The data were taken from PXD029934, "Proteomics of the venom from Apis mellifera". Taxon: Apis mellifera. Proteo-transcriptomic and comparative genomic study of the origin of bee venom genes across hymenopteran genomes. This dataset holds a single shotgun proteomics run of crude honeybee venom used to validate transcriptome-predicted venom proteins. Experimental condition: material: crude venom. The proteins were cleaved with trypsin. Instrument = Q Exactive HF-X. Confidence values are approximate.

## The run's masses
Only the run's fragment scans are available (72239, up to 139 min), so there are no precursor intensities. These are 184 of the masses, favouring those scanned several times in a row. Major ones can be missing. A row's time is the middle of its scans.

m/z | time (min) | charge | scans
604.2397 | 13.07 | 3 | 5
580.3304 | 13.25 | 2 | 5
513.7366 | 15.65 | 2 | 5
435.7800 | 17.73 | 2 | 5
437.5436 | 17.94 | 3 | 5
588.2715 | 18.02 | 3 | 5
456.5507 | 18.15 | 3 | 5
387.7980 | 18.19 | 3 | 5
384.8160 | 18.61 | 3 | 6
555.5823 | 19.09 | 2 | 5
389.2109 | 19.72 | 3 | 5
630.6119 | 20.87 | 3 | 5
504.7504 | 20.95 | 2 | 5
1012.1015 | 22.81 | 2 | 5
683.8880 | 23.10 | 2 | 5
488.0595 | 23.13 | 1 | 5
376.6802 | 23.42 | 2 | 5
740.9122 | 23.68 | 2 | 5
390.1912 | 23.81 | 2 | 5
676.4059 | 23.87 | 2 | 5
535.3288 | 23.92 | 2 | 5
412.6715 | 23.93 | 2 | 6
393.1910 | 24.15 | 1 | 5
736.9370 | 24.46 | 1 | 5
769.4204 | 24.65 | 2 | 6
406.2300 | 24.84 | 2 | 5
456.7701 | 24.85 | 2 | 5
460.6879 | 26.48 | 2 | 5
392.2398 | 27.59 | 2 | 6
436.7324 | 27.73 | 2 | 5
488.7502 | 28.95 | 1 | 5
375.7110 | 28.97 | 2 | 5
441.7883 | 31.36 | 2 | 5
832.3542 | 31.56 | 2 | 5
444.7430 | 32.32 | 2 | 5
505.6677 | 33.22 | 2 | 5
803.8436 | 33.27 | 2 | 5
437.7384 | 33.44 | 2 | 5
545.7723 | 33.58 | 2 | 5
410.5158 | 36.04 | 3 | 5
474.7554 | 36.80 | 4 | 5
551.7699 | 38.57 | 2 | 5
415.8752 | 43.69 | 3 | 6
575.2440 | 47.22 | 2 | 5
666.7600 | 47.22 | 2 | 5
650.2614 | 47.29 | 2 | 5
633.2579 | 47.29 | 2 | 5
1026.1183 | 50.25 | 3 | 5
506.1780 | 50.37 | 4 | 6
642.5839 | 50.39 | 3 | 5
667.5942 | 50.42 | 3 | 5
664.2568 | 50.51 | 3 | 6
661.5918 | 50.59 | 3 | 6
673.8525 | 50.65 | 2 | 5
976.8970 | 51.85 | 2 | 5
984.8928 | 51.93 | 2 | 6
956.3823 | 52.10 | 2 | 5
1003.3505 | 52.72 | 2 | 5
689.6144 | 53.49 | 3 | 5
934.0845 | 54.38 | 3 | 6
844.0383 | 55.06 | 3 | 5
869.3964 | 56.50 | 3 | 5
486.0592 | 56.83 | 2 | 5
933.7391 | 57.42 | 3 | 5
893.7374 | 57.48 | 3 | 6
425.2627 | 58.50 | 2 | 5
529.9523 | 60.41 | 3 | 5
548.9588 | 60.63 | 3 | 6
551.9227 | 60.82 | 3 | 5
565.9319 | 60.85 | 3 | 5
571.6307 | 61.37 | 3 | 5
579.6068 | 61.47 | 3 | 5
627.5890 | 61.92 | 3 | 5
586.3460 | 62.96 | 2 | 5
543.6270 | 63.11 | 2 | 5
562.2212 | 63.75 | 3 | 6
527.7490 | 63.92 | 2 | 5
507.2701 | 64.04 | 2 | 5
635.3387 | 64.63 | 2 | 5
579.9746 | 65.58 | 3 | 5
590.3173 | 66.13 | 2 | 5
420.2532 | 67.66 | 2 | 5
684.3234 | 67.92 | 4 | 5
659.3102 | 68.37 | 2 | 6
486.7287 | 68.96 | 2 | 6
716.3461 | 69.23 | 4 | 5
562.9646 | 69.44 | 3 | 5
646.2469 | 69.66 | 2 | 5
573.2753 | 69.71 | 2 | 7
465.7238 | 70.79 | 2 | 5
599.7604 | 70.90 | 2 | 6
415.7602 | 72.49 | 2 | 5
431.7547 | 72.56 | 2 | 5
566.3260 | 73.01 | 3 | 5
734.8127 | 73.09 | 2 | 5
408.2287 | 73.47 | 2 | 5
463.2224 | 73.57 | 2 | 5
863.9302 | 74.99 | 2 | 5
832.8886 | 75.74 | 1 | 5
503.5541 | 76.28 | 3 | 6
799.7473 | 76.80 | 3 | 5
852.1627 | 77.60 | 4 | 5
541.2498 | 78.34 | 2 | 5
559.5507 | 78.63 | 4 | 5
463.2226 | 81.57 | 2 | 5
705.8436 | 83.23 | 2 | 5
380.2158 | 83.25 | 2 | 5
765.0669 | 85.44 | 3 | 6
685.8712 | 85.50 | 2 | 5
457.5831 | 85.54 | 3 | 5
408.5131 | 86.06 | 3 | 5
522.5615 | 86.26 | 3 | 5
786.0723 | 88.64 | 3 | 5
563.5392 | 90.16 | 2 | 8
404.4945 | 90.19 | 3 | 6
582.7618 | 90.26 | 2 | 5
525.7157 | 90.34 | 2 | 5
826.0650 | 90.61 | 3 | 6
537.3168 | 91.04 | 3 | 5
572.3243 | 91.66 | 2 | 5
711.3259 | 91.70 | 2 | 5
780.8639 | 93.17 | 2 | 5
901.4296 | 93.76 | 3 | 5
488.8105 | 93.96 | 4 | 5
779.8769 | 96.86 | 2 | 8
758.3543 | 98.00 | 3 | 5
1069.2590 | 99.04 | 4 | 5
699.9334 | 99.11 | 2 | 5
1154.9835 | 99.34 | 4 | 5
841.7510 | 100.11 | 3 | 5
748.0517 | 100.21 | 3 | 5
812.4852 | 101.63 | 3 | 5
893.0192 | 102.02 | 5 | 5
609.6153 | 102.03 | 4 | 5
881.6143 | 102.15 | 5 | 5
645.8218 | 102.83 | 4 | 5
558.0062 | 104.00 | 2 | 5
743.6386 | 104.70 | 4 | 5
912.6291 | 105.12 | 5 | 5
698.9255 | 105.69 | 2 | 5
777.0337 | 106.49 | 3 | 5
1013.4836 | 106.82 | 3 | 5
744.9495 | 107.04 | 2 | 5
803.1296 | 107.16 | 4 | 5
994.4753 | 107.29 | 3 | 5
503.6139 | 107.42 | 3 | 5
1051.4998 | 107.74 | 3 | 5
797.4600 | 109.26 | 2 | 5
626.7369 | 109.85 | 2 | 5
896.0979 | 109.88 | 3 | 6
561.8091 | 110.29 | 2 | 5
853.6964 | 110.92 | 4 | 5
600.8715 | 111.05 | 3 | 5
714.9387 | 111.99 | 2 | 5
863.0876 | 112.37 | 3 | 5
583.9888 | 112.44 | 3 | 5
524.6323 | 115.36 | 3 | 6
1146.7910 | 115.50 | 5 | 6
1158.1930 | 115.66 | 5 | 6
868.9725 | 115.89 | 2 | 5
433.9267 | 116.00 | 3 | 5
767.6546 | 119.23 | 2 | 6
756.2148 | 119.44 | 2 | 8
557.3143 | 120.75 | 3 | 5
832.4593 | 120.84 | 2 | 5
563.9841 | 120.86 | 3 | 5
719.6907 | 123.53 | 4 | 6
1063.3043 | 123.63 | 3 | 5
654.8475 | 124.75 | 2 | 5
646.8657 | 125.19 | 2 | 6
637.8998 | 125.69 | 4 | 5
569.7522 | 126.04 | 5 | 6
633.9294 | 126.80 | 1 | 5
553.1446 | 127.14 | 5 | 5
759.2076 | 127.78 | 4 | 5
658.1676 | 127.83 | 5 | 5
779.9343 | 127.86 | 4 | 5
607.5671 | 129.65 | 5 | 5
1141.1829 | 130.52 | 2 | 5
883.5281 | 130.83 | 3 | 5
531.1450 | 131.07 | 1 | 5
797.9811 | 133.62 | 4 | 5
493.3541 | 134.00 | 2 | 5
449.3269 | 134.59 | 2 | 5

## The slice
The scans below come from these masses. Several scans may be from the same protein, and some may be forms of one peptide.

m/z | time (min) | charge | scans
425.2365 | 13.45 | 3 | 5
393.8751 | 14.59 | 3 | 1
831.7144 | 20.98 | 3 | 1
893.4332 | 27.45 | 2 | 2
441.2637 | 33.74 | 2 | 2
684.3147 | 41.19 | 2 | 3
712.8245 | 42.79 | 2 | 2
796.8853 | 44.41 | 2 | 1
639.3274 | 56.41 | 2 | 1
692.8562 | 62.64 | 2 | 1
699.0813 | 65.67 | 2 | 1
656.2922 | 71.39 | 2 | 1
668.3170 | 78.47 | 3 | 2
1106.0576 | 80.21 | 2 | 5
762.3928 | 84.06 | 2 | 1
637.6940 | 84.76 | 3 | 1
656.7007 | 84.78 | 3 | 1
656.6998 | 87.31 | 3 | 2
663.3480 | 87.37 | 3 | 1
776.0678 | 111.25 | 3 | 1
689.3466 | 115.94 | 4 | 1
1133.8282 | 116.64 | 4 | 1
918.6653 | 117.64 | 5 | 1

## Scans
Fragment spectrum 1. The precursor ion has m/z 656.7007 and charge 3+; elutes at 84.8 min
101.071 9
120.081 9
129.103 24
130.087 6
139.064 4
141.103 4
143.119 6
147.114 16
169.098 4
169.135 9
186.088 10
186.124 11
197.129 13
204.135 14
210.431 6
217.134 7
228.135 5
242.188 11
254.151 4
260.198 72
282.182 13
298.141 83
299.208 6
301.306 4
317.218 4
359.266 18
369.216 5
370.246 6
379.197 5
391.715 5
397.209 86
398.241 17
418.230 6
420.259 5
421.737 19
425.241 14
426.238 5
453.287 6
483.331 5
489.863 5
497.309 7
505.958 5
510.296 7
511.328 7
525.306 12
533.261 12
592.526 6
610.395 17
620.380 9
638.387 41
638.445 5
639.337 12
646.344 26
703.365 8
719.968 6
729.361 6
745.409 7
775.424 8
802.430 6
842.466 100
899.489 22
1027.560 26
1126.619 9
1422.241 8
Candidate: [Carbamidomethyl]-IKPTTPFGQVPVLDVDGK
Confidence in the match: toss-up, 50%
Other possibilities: IK[Carbamidomethyl]PTTPFGQVPVLDVDGK (long shot, 25%); something unlisted (long shot, 25%)
From: glutathione transferase (LOC552283, A0A7M7L0F8), if the peptide is right
What each peak is, assuming the first:
147.114	y1
204.135	y2
418.230	y4
533.261	y5
646.344	y6
745.409	y7
299.208	b2
497.309	b4
842.466	b7
421.737	b7^2
899.489	b8
1027.560	b9
1126.619	b10
129.103	y1-18
130.087	y1-17
186.124	y2-18
282.182	b2-17
141.103	b2-18^2
143.119	a1
397.209	internal-PTTP
425.241	internal-PVLD
639.337	internal-PVLDVD
101.071	imm(Q)
120.081	imm(F)

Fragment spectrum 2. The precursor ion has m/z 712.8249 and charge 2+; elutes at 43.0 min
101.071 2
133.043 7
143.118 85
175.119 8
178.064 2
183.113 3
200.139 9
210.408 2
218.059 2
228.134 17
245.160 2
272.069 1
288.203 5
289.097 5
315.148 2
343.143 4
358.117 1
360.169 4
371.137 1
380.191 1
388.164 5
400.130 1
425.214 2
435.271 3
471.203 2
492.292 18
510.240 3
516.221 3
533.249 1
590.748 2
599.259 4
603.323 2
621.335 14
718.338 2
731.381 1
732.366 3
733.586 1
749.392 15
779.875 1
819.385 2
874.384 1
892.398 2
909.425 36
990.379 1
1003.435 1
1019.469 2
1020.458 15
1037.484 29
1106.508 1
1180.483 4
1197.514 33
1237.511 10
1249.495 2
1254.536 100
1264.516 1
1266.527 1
Candidate: [Carbamidomethyl]-IGC[Carbamidomethyl]QC[Carbamidomethyl]QEGFLR
Confidence in the match: likely, 75%
Other possibilities: something unlisted (long shot, 25%)
From: Chymotrypsin inhibitor (P56682), if the peptide is right
What each peak is:
175.119	y1
288.203	y2
435.271	y3
492.292	y4
621.335	y5
749.392	y6
909.425	y7
1037.484	y8
1197.514	y9
599.259	y9^2
1254.536	y10
228.134	b2
388.164	b3
516.221	b4
990.379	b8
603.323	y5-18
731.381	y6-18
732.366	y6-17
892.398	y7-17
1019.469	y8-18
1020.458	y8-17
510.240	y8-18^2
1180.483	y9-17
590.748	y9-17^2
1237.511	y10-17
143.118	a1
200.139	a2
360.169	a3
218.059	internal-GC[Carbamidomethyl]
289.097	internal-C[Carbamidomethyl]Q
101.071	imm(Q)
133.043	imm(C(cam))

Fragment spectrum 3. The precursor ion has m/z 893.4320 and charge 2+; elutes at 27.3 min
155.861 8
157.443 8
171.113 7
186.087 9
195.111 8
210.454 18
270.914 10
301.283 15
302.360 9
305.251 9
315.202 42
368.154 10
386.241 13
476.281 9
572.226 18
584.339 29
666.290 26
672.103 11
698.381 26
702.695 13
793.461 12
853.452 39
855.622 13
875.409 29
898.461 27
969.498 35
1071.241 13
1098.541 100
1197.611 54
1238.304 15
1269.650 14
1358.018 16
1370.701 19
Candidate: ANSGSTAVEAAENPTAPAK
Confidence in the match: near certain, 99%
From: Histone H1 (725238, A0A7M7GF69)
What each peak is:
315.202	y3
386.241	y4
584.339	y6
698.381	y7
898.461	y9
969.498	y10
1098.541	y11
1197.611	y12
186.087	b2
572.226	b7-17
171.113	internal-AV

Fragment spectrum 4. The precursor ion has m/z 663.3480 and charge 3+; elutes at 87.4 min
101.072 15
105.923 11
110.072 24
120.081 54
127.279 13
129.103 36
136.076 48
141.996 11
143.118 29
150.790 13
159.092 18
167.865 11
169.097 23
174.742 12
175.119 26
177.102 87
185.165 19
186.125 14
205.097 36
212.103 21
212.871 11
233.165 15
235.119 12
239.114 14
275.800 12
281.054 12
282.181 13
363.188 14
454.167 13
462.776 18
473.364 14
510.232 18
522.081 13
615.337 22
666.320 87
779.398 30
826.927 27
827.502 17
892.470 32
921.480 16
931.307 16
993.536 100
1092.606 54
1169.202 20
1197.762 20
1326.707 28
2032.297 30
Candidate: GFIETNPHVTILGVGYDR
Confidence in the match: near certain, 99%
From: Hypoxia up-regulated protein 1 (LOC551763, A0A7M7R7W3)
What each peak is:
175.119	y1
510.232	y4
666.320	y6
779.398	y7
993.536	y9
1092.606	y10
615.337	y11^2
1326.707	y12
892.470	y16^2
205.097	b2
826.927	y15-18^2
177.102	a2
212.103	internal-NP
235.119	internal-PH
110.072	imm(H)
120.081	imm(F)
136.076	imm(Y)

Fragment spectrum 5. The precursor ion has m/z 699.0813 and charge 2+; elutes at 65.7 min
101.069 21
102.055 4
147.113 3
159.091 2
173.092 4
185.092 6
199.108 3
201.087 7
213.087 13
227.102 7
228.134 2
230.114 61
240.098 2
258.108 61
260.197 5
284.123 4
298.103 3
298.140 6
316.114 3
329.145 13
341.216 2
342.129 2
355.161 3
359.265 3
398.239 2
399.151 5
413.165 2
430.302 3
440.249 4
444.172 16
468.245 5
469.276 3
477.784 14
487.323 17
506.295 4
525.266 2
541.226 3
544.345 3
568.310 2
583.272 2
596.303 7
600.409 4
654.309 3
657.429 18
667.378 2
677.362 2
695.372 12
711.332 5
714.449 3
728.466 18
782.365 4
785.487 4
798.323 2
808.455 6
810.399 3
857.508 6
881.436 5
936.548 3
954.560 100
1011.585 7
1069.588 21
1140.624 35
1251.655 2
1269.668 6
Candidate: no peptide assigned

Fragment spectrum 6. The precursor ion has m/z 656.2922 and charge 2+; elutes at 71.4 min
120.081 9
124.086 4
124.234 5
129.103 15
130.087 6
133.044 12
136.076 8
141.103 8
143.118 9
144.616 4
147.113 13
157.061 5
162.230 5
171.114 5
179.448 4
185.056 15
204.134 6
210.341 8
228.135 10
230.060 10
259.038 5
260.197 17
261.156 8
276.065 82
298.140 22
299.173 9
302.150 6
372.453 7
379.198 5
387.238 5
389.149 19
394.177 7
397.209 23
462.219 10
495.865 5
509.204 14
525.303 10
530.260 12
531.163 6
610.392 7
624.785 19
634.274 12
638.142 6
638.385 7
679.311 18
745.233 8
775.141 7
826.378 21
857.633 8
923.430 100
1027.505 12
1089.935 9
Candidate: C[Carbamidomethyl]DLPFGIDC[Carbamidomethyl]SK
Confidence in the match: near certain, 99%
From: Cuticular protein analogous to peritrophins 3-B precursor (Cpap3-b, A0A7M6UVG4)
What each peak is:
147.113	y1
394.177	y3
509.204	y4
679.311	y6
826.378	y7
923.430	y8
462.219	y8^2
276.065	b2
389.149	b3
129.103	y1-18
130.087	y1-17
133.044	a1
143.118	internal-GI-28
171.114	internal-GI
302.150	internal-PFG
530.260	internal-PFGID
120.081	imm(F)

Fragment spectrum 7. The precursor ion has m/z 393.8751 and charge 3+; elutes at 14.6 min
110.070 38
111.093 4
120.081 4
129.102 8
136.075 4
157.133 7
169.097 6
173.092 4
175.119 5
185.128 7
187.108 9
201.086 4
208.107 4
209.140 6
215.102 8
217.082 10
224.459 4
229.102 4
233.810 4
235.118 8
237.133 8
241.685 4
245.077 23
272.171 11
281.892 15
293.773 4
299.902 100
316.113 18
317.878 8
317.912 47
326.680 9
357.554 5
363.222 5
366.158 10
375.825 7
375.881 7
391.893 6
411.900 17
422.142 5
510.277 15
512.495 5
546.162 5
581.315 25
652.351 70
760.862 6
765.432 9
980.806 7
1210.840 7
Candidate: VDEAIAATHPR
Confidence in the match: very likely, 95%
From: Cuticular protein analogous to peritrophins 3-B precursor (Cpap3-b, A0A7M6UVG4)
What each peak is:
175.119	y1
272.171	y2
510.277	y4
581.315	y5
652.351	y6
326.680	y6^2
765.432	y7
215.102	b2
187.108	a2
316.113	internal-DEA
110.070	imm(H)

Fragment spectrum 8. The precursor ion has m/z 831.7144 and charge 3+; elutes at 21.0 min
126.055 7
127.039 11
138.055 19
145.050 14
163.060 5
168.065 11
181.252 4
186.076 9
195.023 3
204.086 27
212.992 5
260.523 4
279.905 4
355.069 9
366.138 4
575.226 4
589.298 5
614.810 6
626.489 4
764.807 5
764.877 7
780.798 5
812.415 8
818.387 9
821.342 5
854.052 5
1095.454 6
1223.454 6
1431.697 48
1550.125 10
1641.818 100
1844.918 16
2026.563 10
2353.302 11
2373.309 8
Candidate: unidentified

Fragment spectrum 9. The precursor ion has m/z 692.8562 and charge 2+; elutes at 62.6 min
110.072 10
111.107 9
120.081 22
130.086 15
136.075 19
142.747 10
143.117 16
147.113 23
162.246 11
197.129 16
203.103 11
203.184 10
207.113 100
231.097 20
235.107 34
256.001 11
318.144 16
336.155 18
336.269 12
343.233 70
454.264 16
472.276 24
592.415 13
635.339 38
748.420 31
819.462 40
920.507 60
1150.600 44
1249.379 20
Candidate: SFTETALYEPVK
Confidence in the match: near certain, 99%
From: Hypoxia up-regulated protein 1 (LOC551763, A0A7M7R7W3)
What each peak is:
147.113	y1
343.233	y3
472.276	y4
635.339	y5
748.420	y6
819.462	y7
920.507	y8
1150.600	y10
235.107	b2
336.155	b3
130.086	y1-17
454.264	y4-18
318.144	b3-18
207.113	a2
197.129	internal-PV
203.103	internal-TE-28
231.097	internal-TE
120.081	imm(F)
136.075	imm(Y)

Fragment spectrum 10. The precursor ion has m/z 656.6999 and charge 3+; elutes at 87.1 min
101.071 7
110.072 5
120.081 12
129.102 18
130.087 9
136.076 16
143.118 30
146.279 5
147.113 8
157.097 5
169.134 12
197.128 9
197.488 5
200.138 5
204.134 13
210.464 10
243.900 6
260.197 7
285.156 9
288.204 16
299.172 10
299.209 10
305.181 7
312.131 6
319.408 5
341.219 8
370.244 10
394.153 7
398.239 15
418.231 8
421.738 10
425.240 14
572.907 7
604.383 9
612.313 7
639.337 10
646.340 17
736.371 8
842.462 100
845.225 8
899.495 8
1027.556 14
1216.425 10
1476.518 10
Candidate: [Carbamidomethyl]-IKPTTPFGQVPVLDVDGK
Confidence in the match: long shot, 20%
Other possibilities: IK[Carbamidomethyl]PTTPFGQVPVLDVDGK (long shot, 15%); something unlisted (likely, 65%)
From: glutathione transferase (LOC552283, A0A7M7L0F8), if the peptide is right
What each peak is, assuming the first:
147.113	y1
204.134	y2
418.231	y4
646.340	y6
299.209	b2
421.738	b7^2
899.495	b8
1027.556	b9
129.102	y1-18
130.087	y1-17
143.118	a1
169.134	internal-VP-28
197.128	internal-VP
285.156	internal-GQV
425.240	internal-PVLD
639.337	internal-PVLDVD
101.071	imm(Q)
120.081	imm(F)

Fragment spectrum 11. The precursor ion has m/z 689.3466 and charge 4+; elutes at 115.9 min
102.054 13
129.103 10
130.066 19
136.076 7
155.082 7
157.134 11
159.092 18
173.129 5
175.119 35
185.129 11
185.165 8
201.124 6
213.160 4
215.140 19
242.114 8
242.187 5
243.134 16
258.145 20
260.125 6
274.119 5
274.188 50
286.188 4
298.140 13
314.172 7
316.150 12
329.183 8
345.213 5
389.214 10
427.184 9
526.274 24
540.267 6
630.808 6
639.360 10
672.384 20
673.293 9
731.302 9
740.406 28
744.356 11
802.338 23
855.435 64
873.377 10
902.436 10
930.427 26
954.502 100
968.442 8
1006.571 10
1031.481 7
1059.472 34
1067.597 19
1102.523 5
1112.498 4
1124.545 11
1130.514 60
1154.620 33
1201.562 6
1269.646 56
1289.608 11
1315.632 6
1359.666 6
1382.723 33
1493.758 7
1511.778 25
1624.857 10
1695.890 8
Candidate: SGLAGKDDWEALEIDSIVDTIHDVR
Confidence in the match: near certain, 99%
From: glutathione transferase (LOC552283, A0A7M7L0F8)
What each peak is:
175.119	y1
274.188	y2
389.214	y3
526.274	y4
639.360	y5
740.406	y6
855.435	y7
954.502	y8
1154.620	y10
1269.646	y11
1382.723	y12
1511.778	y13
1624.857	y14
1695.890	y15
258.145	b3
329.183	b4
744.356	b8
930.427	b9
1059.472	b10
1130.514	b11
1493.758	y13-18
1112.498	b11-18
902.436	a9
1031.481	a10
1102.523	a11
157.134	internal-LA-28
173.129	internal-SI-28
185.129	internal-LA
185.165	internal-IV-28
201.124	internal-SI
213.160	internal-IV
215.140	internal-TI
243.134	internal-LE
298.140	internal-IDS-18
314.172	internal-EAL
316.150	internal-IDS
102.054	imm(E)
159.092	imm(W)

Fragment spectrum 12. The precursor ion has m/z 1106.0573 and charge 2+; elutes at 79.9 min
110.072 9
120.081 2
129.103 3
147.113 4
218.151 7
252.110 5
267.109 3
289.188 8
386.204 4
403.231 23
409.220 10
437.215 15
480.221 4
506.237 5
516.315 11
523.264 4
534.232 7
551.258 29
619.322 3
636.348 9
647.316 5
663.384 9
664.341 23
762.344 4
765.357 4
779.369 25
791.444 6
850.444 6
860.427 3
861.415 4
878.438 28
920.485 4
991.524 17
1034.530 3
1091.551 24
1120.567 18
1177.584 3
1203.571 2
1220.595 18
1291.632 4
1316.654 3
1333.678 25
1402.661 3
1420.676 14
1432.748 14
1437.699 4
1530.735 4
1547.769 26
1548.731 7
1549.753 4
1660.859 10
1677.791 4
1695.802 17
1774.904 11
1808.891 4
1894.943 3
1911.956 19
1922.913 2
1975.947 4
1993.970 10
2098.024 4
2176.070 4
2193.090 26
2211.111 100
Candidate: LGEHNIDVLEGNEQFINAAK
Confidence in the match: near certain, 99%
From: Trypsin (P00761, Sus scrofa), a common contaminant
What each peak is:
147.113	y1
218.151	y2
289.188	y3
403.231	y4
516.315	y5
663.384	y6
791.444	y7
920.485	y8
1034.530	y9
1091.551	y10
1220.595	y11
1333.678	y12
1432.748	y13
1547.769	y14
1660.859	y15
1774.904	y16
1911.956	y17
2098.024	y19
437.215	b4
551.258	b5
664.341	b6
779.369	b7
878.438	b8
991.524	b9
1120.567	b10
1177.584	b11
1291.632	b12
1420.676	b13
1548.731	b14
1695.802	b15
1808.891	b16
1922.913	b17
1993.970	b18
129.103	y1-18
386.204	y4-17
1203.571	y11-17
1316.654	y12-17
1894.943	y17-17
534.232	b5-17
647.316	b6-17
762.344	b7-17
860.427	b8-18
861.415	b8-17
1402.661	b13-18
1530.735	b14-18
1677.791	b15-18
1975.947	b18-18
409.220	a4
523.264	a5
636.348	a6
850.444	a8
2211.111	p
252.110	internal-HN
267.109	internal-EH
480.221	internal-HNID
110.072	imm(H)
120.081	imm(F)

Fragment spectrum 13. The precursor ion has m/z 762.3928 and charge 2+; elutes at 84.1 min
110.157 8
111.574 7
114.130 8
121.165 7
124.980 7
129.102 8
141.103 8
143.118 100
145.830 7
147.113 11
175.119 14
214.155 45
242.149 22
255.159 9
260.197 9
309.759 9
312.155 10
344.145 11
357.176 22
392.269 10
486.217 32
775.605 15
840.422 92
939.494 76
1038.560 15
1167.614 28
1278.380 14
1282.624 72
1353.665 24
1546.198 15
Candidate: [Carbamidomethyl]-IADEVVPYYLER
Confidence in the match: likely, 70%
Other possibilities: something unlisted (long shot, 30%)
From: glutathione transferase (LOC552283, A0A7M7L0F8), if the peptide is right
What each peak is:
175.119	y1
840.422	y6
939.494	y7
1038.560	y8
1167.614	y9
1282.624	y10
1353.665	y11
242.149	b2
357.176	b3
486.217	b4
143.118	a1
214.155	a2
344.145	internal-DEV

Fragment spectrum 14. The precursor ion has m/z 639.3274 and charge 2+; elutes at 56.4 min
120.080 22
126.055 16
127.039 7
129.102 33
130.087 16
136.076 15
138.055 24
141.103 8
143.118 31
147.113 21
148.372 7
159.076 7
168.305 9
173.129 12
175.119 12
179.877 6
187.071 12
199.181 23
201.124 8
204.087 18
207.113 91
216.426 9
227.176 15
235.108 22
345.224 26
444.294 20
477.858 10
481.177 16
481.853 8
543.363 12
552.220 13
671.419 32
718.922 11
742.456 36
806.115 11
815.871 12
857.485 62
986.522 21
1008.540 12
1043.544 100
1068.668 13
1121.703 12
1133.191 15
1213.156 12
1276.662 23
Candidate: SFGEDAQVVGIR
Confidence in the match: near certain, 99%
From: Hypoxia up-regulated protein 1 (LOC551763, A0A7M7R7W3)
What each peak is:
175.119	y1
345.224	y3
444.294	y4
543.363	y5
671.419	y6
742.456	y7
857.485	y8
986.522	y9
1043.544	y10
235.108	b2
207.113	a2
159.076	internal-GE-28
187.071	internal-GE
120.080	imm(F)

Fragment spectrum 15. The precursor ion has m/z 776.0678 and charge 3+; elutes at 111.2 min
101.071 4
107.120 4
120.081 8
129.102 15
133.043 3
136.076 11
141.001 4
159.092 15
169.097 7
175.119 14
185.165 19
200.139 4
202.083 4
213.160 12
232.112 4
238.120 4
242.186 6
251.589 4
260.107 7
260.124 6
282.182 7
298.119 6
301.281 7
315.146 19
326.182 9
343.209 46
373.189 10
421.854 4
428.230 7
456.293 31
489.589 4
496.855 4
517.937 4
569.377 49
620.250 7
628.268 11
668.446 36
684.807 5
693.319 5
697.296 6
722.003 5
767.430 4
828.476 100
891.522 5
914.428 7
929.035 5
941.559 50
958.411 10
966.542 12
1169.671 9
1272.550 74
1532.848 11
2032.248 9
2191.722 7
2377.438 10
Candidate: WQLKDENNEDIIC[Carbamidomethyl]VLIPAR
Confidence in the match: near certain, 99%
From: NPC intracellular cholesterol transporter 2 homolog a (551922, A0A7M7TFS9)
What each peak is:
175.119	y1
343.209	y3
456.293	y4
569.377	y5
668.446	y6
828.476	y7
941.559	y8
1169.671	y10
315.146	b2
428.230	b3
914.428	b7
1272.550	b10
693.319	b11^2
326.182	y3-17
298.119	b2-17
628.268	b10-17^2
684.807	b11-17^2
169.097	internal-PA
185.165	internal-VL-28
213.160	internal-VL
232.112	internal-C[Carbamidomethyl]V-28
242.186	internal-LK
260.107	internal-C[Carbamidomethyl]V
282.182	internal-IPA
373.189	internal-IC[Carbamidomethyl]V
101.071	imm(Q)
133.043	imm(C(cam))
159.092	imm(W)

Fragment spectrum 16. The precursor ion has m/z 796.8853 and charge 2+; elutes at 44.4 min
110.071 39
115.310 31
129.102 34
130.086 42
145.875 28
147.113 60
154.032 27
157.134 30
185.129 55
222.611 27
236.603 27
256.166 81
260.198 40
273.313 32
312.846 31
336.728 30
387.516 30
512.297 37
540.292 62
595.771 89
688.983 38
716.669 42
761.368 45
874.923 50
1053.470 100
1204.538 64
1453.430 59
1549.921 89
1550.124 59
Candidate: LAAFHYEENEEIK
Confidence in the match: near certain, 99%
From: glutathione transferase (LOC552283, A0A7M7L0F8)
What each peak is:
147.113	y1
260.198	y2
761.368	y6
1053.470	y8
595.771	y9^2
185.129	b2
256.166	b3
540.292	b5
1204.538	b10
129.102	y1-18
130.086	y1-17
157.134	a2
512.297	a5
110.071	imm(H)

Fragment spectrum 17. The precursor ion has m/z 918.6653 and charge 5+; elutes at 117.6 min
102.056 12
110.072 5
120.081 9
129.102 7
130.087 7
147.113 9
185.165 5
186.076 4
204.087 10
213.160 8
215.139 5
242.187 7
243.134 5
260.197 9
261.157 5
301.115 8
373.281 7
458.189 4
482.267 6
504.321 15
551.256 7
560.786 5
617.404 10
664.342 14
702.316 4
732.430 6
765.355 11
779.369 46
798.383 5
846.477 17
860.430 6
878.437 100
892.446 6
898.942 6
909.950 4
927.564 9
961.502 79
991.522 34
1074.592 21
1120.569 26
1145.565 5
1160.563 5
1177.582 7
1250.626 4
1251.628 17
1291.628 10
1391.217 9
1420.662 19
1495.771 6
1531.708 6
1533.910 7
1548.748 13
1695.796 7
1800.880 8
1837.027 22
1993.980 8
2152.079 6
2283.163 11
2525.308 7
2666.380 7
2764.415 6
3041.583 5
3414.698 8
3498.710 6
Relative to scan 12, this peptide measures about 2378.19 Da heavier. The peaks in common include scan 12's b9, b10, b11, b12, b13, b15, b18 and y1. Moved by the same mass: that scan's y6 to 3041.583 (y26 here).
Candidate: LGEHNIDVLEGNEQFINAAK[Glutaryl]IITHPNFNGNTLDNDIMLIK
Confidence in the match: very likely, 85%
Other possibilities: something unlisted (long shot, 15%)
From: Trypsin (P00761, Sus scrofa), a common contaminant
What each peak is:
147.113	y1
260.197	y2
373.281	y3
504.321	y4
617.404	y5
732.430	y6
846.477	y7
961.502	y8
1074.592	y9
909.950	y16^2
2283.163	y20
2525.308	y21
1391.217	y24^2
3041.583	y26
551.256	b5
664.342	b6
779.369	b7
878.437	b8
991.522	b9
1120.569	b10
560.786	b10^2
1177.582	b11
1291.628	b12
1420.662	b13
1695.796	b15
1993.980	b18
3414.698	b30
129.102	y1-18
130.087	y1-17
242.187	y2-18
1800.880	y16-18
2152.079	y19-18
2764.415	y24-17
860.430	b8-18
1160.563	b11-17
1531.708	b14-17
3498.710	b31-17
185.165	internal-VL-28
213.160	internal-VL
215.139	internal-IT
243.134	internal-LE
301.115	internal-EGN
458.189	internal-LDND
102.056	imm(E)
110.072	imm(H)
120.081	imm(F)

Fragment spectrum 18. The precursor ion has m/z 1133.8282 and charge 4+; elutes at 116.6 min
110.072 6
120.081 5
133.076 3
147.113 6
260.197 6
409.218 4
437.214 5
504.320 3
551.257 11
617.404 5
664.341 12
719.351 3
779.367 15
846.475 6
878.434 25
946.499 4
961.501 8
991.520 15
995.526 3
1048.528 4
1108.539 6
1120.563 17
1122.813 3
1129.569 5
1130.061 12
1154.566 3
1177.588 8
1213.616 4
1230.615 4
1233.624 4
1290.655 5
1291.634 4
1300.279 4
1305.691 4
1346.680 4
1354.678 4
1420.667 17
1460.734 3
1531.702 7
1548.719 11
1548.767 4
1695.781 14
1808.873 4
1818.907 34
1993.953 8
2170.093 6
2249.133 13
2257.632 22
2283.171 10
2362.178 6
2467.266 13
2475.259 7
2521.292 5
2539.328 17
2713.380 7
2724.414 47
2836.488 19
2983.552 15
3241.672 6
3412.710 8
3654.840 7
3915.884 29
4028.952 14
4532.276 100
Candidate: no confident match

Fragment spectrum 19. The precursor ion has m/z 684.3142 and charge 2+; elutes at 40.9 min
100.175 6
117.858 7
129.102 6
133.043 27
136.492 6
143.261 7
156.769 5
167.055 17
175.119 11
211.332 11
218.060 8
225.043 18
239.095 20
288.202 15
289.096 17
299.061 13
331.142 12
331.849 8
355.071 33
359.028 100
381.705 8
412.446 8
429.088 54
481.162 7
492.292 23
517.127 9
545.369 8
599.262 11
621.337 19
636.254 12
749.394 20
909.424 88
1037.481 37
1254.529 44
Candidate: IGC[Carbamidomethyl]QC[Carbamidomethyl]QEGFLR
Confidence in the match: near certain, 99%
From: Chymotrypsin inhibitor (P56682)
What each peak is:
175.119	y1
288.202	y2
492.292	y4
621.337	y5
749.394	y6
909.424	y7
1037.481	y8
599.262	y9^2
1254.529	y10
331.142	b3
218.060	internal-GC[Carbamidomethyl]
289.096	internal-C[Carbamidomethyl]Q
133.043	imm(C(cam))

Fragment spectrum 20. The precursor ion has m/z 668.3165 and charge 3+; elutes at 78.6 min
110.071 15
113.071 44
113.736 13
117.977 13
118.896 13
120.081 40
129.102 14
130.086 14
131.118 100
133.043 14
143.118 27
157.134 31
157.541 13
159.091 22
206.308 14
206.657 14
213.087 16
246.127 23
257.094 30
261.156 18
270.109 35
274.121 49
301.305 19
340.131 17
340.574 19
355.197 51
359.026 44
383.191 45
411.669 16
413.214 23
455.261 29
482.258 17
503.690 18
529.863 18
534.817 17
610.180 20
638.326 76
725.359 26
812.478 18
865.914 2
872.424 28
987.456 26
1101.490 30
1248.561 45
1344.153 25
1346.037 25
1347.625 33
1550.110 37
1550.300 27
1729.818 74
Candidate: LC[Carbamidomethyl]PDGLVFNDFSPQHEK
Confidence in the match: near certain, 99%
From: Cuticular protein analogous to peritrophins 3-B precursor (Cpap3-b, A0A7M6UVG4)
What each peak is:
413.214	y3
638.326	y5
725.359	y6
872.424	y7
987.456	y8
1101.490	y9
1248.561	y10
1347.625	y11
1729.818	y15
274.121	b2
129.102	y1-18
130.086	y1-17
246.127	a2
270.109	internal-PDG
383.191	internal-PDGL
482.258	internal-PDGLV
110.071	imm(H)
120.081	imm(F)
133.043	imm(C(cam))

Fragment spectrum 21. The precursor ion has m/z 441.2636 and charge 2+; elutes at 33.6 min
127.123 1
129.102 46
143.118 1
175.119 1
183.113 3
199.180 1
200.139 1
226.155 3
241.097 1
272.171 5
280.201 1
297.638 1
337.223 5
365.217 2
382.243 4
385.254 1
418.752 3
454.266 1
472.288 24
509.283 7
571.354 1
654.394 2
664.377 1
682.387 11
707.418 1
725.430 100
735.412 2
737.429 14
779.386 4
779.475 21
Candidate: [Carbamidomethyl]-VPKDLPR
Confidence in the match: very likely, 90%
From: U3 small nucleolar RNA-associated protein 14 homolog A (LOC413758, A0A7M7MPZ0)
What each peak is:
175.119	y1
272.171	y2
385.254	y3
725.430	y6
382.243	b3
707.418	b6
365.217	b3-17
129.102	a1
226.155	a2
454.266	internal-PKDL

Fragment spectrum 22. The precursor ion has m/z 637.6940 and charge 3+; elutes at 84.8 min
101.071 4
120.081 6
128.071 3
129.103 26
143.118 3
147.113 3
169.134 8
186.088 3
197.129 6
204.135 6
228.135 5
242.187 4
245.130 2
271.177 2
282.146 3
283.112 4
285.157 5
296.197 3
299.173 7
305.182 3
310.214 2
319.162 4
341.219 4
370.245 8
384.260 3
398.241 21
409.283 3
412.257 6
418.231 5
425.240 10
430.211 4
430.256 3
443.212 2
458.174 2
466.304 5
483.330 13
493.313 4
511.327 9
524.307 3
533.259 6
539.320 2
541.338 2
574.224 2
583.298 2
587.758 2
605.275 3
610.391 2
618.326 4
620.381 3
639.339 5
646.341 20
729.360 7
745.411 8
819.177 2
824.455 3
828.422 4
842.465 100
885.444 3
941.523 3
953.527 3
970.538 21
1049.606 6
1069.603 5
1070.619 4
Candidate: IKPTTPFGQVPVLDVDGK
Confidence in the match: near certain, 99%
From: glutathione transferase (LOC552283, A0A7M7L0F8)
What each peak is:
147.113	y1
204.135	y2
319.162	y3
418.231	y4
533.259	y5
646.341	y6
745.411	y7
941.523	y9
242.187	b2
541.338	b5
970.538	b9
1069.603	b10
129.103	y1-18
524.307	b5-17
620.381	b6-18
169.134	internal-VP-28
186.088	internal-GQ
197.129	internal-VP
228.135	internal-QV
245.130	internal-PF
285.157	internal-GQV
296.197	internal-VPV
310.214	internal-PVL
409.283	internal-VPVL
425.240	internal-PVLD
430.211	internal-PFGQ
443.212	internal-LDVD
639.339	internal-PVLDVD
101.071	imm(Q)
120.081	imm(F)

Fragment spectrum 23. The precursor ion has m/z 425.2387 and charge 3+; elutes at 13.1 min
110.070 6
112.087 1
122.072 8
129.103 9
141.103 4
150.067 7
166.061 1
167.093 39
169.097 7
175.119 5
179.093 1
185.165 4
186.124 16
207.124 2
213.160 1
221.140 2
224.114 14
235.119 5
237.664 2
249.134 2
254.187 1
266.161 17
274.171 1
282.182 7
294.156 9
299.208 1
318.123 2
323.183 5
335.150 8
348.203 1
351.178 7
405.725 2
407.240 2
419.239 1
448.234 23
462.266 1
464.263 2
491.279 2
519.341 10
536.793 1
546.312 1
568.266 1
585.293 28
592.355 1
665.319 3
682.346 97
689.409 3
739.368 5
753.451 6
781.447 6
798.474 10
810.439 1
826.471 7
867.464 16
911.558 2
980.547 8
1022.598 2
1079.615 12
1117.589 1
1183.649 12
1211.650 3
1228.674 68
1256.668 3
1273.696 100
Candidate: RHGIKPHIC[Carbamidomethyl]R
Confidence in the match: likely, 75%
Other possibilities: something unlisted (long shot, 25%)
What each peak is:
175.119	y1
335.150	y2
448.234	y3
585.293	y4
682.346	y5
810.439	y6
405.725	y6^2
462.266	y7^2
980.547	y8
318.123	y2-17
568.266	y4-17
665.319	y5-17
167.093	b3-18^2
419.239	p-18^3
299.208	internal-GIK
348.203	internal-PHI
110.070	imm(H)
112.087	imm(R-17)

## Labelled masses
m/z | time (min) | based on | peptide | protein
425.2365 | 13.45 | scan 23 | RHGIKPHIC[Carbamidomethyl]R (uncertain) | -
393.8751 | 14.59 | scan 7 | VDEAIAATHPR | Cpap3-b
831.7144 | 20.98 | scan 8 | unknown | -
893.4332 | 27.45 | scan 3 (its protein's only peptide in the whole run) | ANSGSTAVEAAENPTAPAK | Histone H1 (A0A7M7GF69) (rests on one peptide)
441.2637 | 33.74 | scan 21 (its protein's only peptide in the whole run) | [Carbamidomethyl]-VPKDLPR | U3 small nucleolar RNA-associated protein 14 homolog A (A0A7M7MPZ0) (rests on one peptide)
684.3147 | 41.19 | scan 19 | IGC[Carbamidomethyl]QC[Carbamidomethyl]QEGFLR | Chymotrypsin inhibitor (P56682)
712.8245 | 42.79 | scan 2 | [Carbamidomethyl]-IGC[Carbamidomethyl]QC[Carbamidomethyl]QEGFLR (uncertain) | Chymotrypsin inhibitor (P56682), if the peptide is right
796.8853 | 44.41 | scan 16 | LAAFHYEENEEIK | glutathione transferase (A0A7M7L0F8)
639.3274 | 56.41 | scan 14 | SFGEDAQVVGIR | Hypoxia up-regulated protein 1 (A0A7M7R7W3)
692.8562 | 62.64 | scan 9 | SFTETALYEPVK | Hypoxia up-regulated protein 1 (A0A7M7R7W3)
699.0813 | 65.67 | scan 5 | unknown | -
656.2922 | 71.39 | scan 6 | C[Carbamidomethyl]DLPFGIDC[Carbamidomethyl]SK | Cpap3-b
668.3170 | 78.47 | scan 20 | LC[Carbamidomethyl]PDGLVFNDFSPQHEK | Cpap3-b
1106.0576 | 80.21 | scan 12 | LGEHNIDVLEGNEQFINAAK | Trypsin (P00761) of Sus scrofa, a contaminant
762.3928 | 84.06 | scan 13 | [Carbamidomethyl]-IADEVVPYYLER (uncertain) | glutathione transferase (A0A7M7L0F8), if the peptide is right
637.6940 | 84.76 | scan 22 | IKPTTPFGQVPVLDVDGK | glutathione transferase (A0A7M7L0F8)
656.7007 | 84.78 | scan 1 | [Carbamidomethyl]-IKPTTPFGQVPVLDVDGK (only a guess) | glutathione transferase (A0A7M7L0F8), if the peptide is right
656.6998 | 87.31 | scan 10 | [Carbamidomethyl]-IKPTTPFGQVPVLDVDGK (only a guess) | glutathione transferase (A0A7M7L0F8), if the peptide is right
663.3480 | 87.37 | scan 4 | GFIETNPHVTILGVGYDR | Hypoxia up-regulated protein 1 (A0A7M7R7W3)
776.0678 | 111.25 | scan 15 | WQLKDENNEDIIC[Carbamidomethyl]VLIPAR | NPC intracellular cholesterol transporter 2 homolog a (A0A7M7TFS9)
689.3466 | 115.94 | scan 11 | SGLAGKDDWEALEIDSIVDTIHDVR | glutathione transferase (A0A7M7L0F8)
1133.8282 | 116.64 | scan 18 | unknown | -
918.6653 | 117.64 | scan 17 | LGEHNIDVLEGNEQFINAAK[Glutaryl]IITHPNFNGNTLDNDIMLIK | Trypsin (P00761) of Sus scrofa, a contaminant

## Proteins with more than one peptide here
- Scans 4, 9 and 14: 3 peptides of Hypoxia up-regulated protein 1 (LOC551763, A0A7M7R7W3). These scans cover residues 75-86, 249-266 and 828-839 of its 951 residues.
- Scans 6, 7 and 20: 3 peptides of Cuticular protein analogous to peritrophins 3-B precursor (Cpap3-b, A0A7M6UVG4). These scans cover residues 91-118 and 199-209 of its 294 residues.
- Scans 11, 16 and 22: 3 peptides of glutathione transferase (LOC552283, A0A7M7L0F8). These scans cover residues 270-287, 303-327 and 330-342 of its 430 residues. Scans 1, 10 and 13 may belong here too.
- Scans 12 and 17: 2 peptides of Trypsin (P00761, Sus scrofa), a common contaminant. These scans cover residues 58-97 of its 231 residues.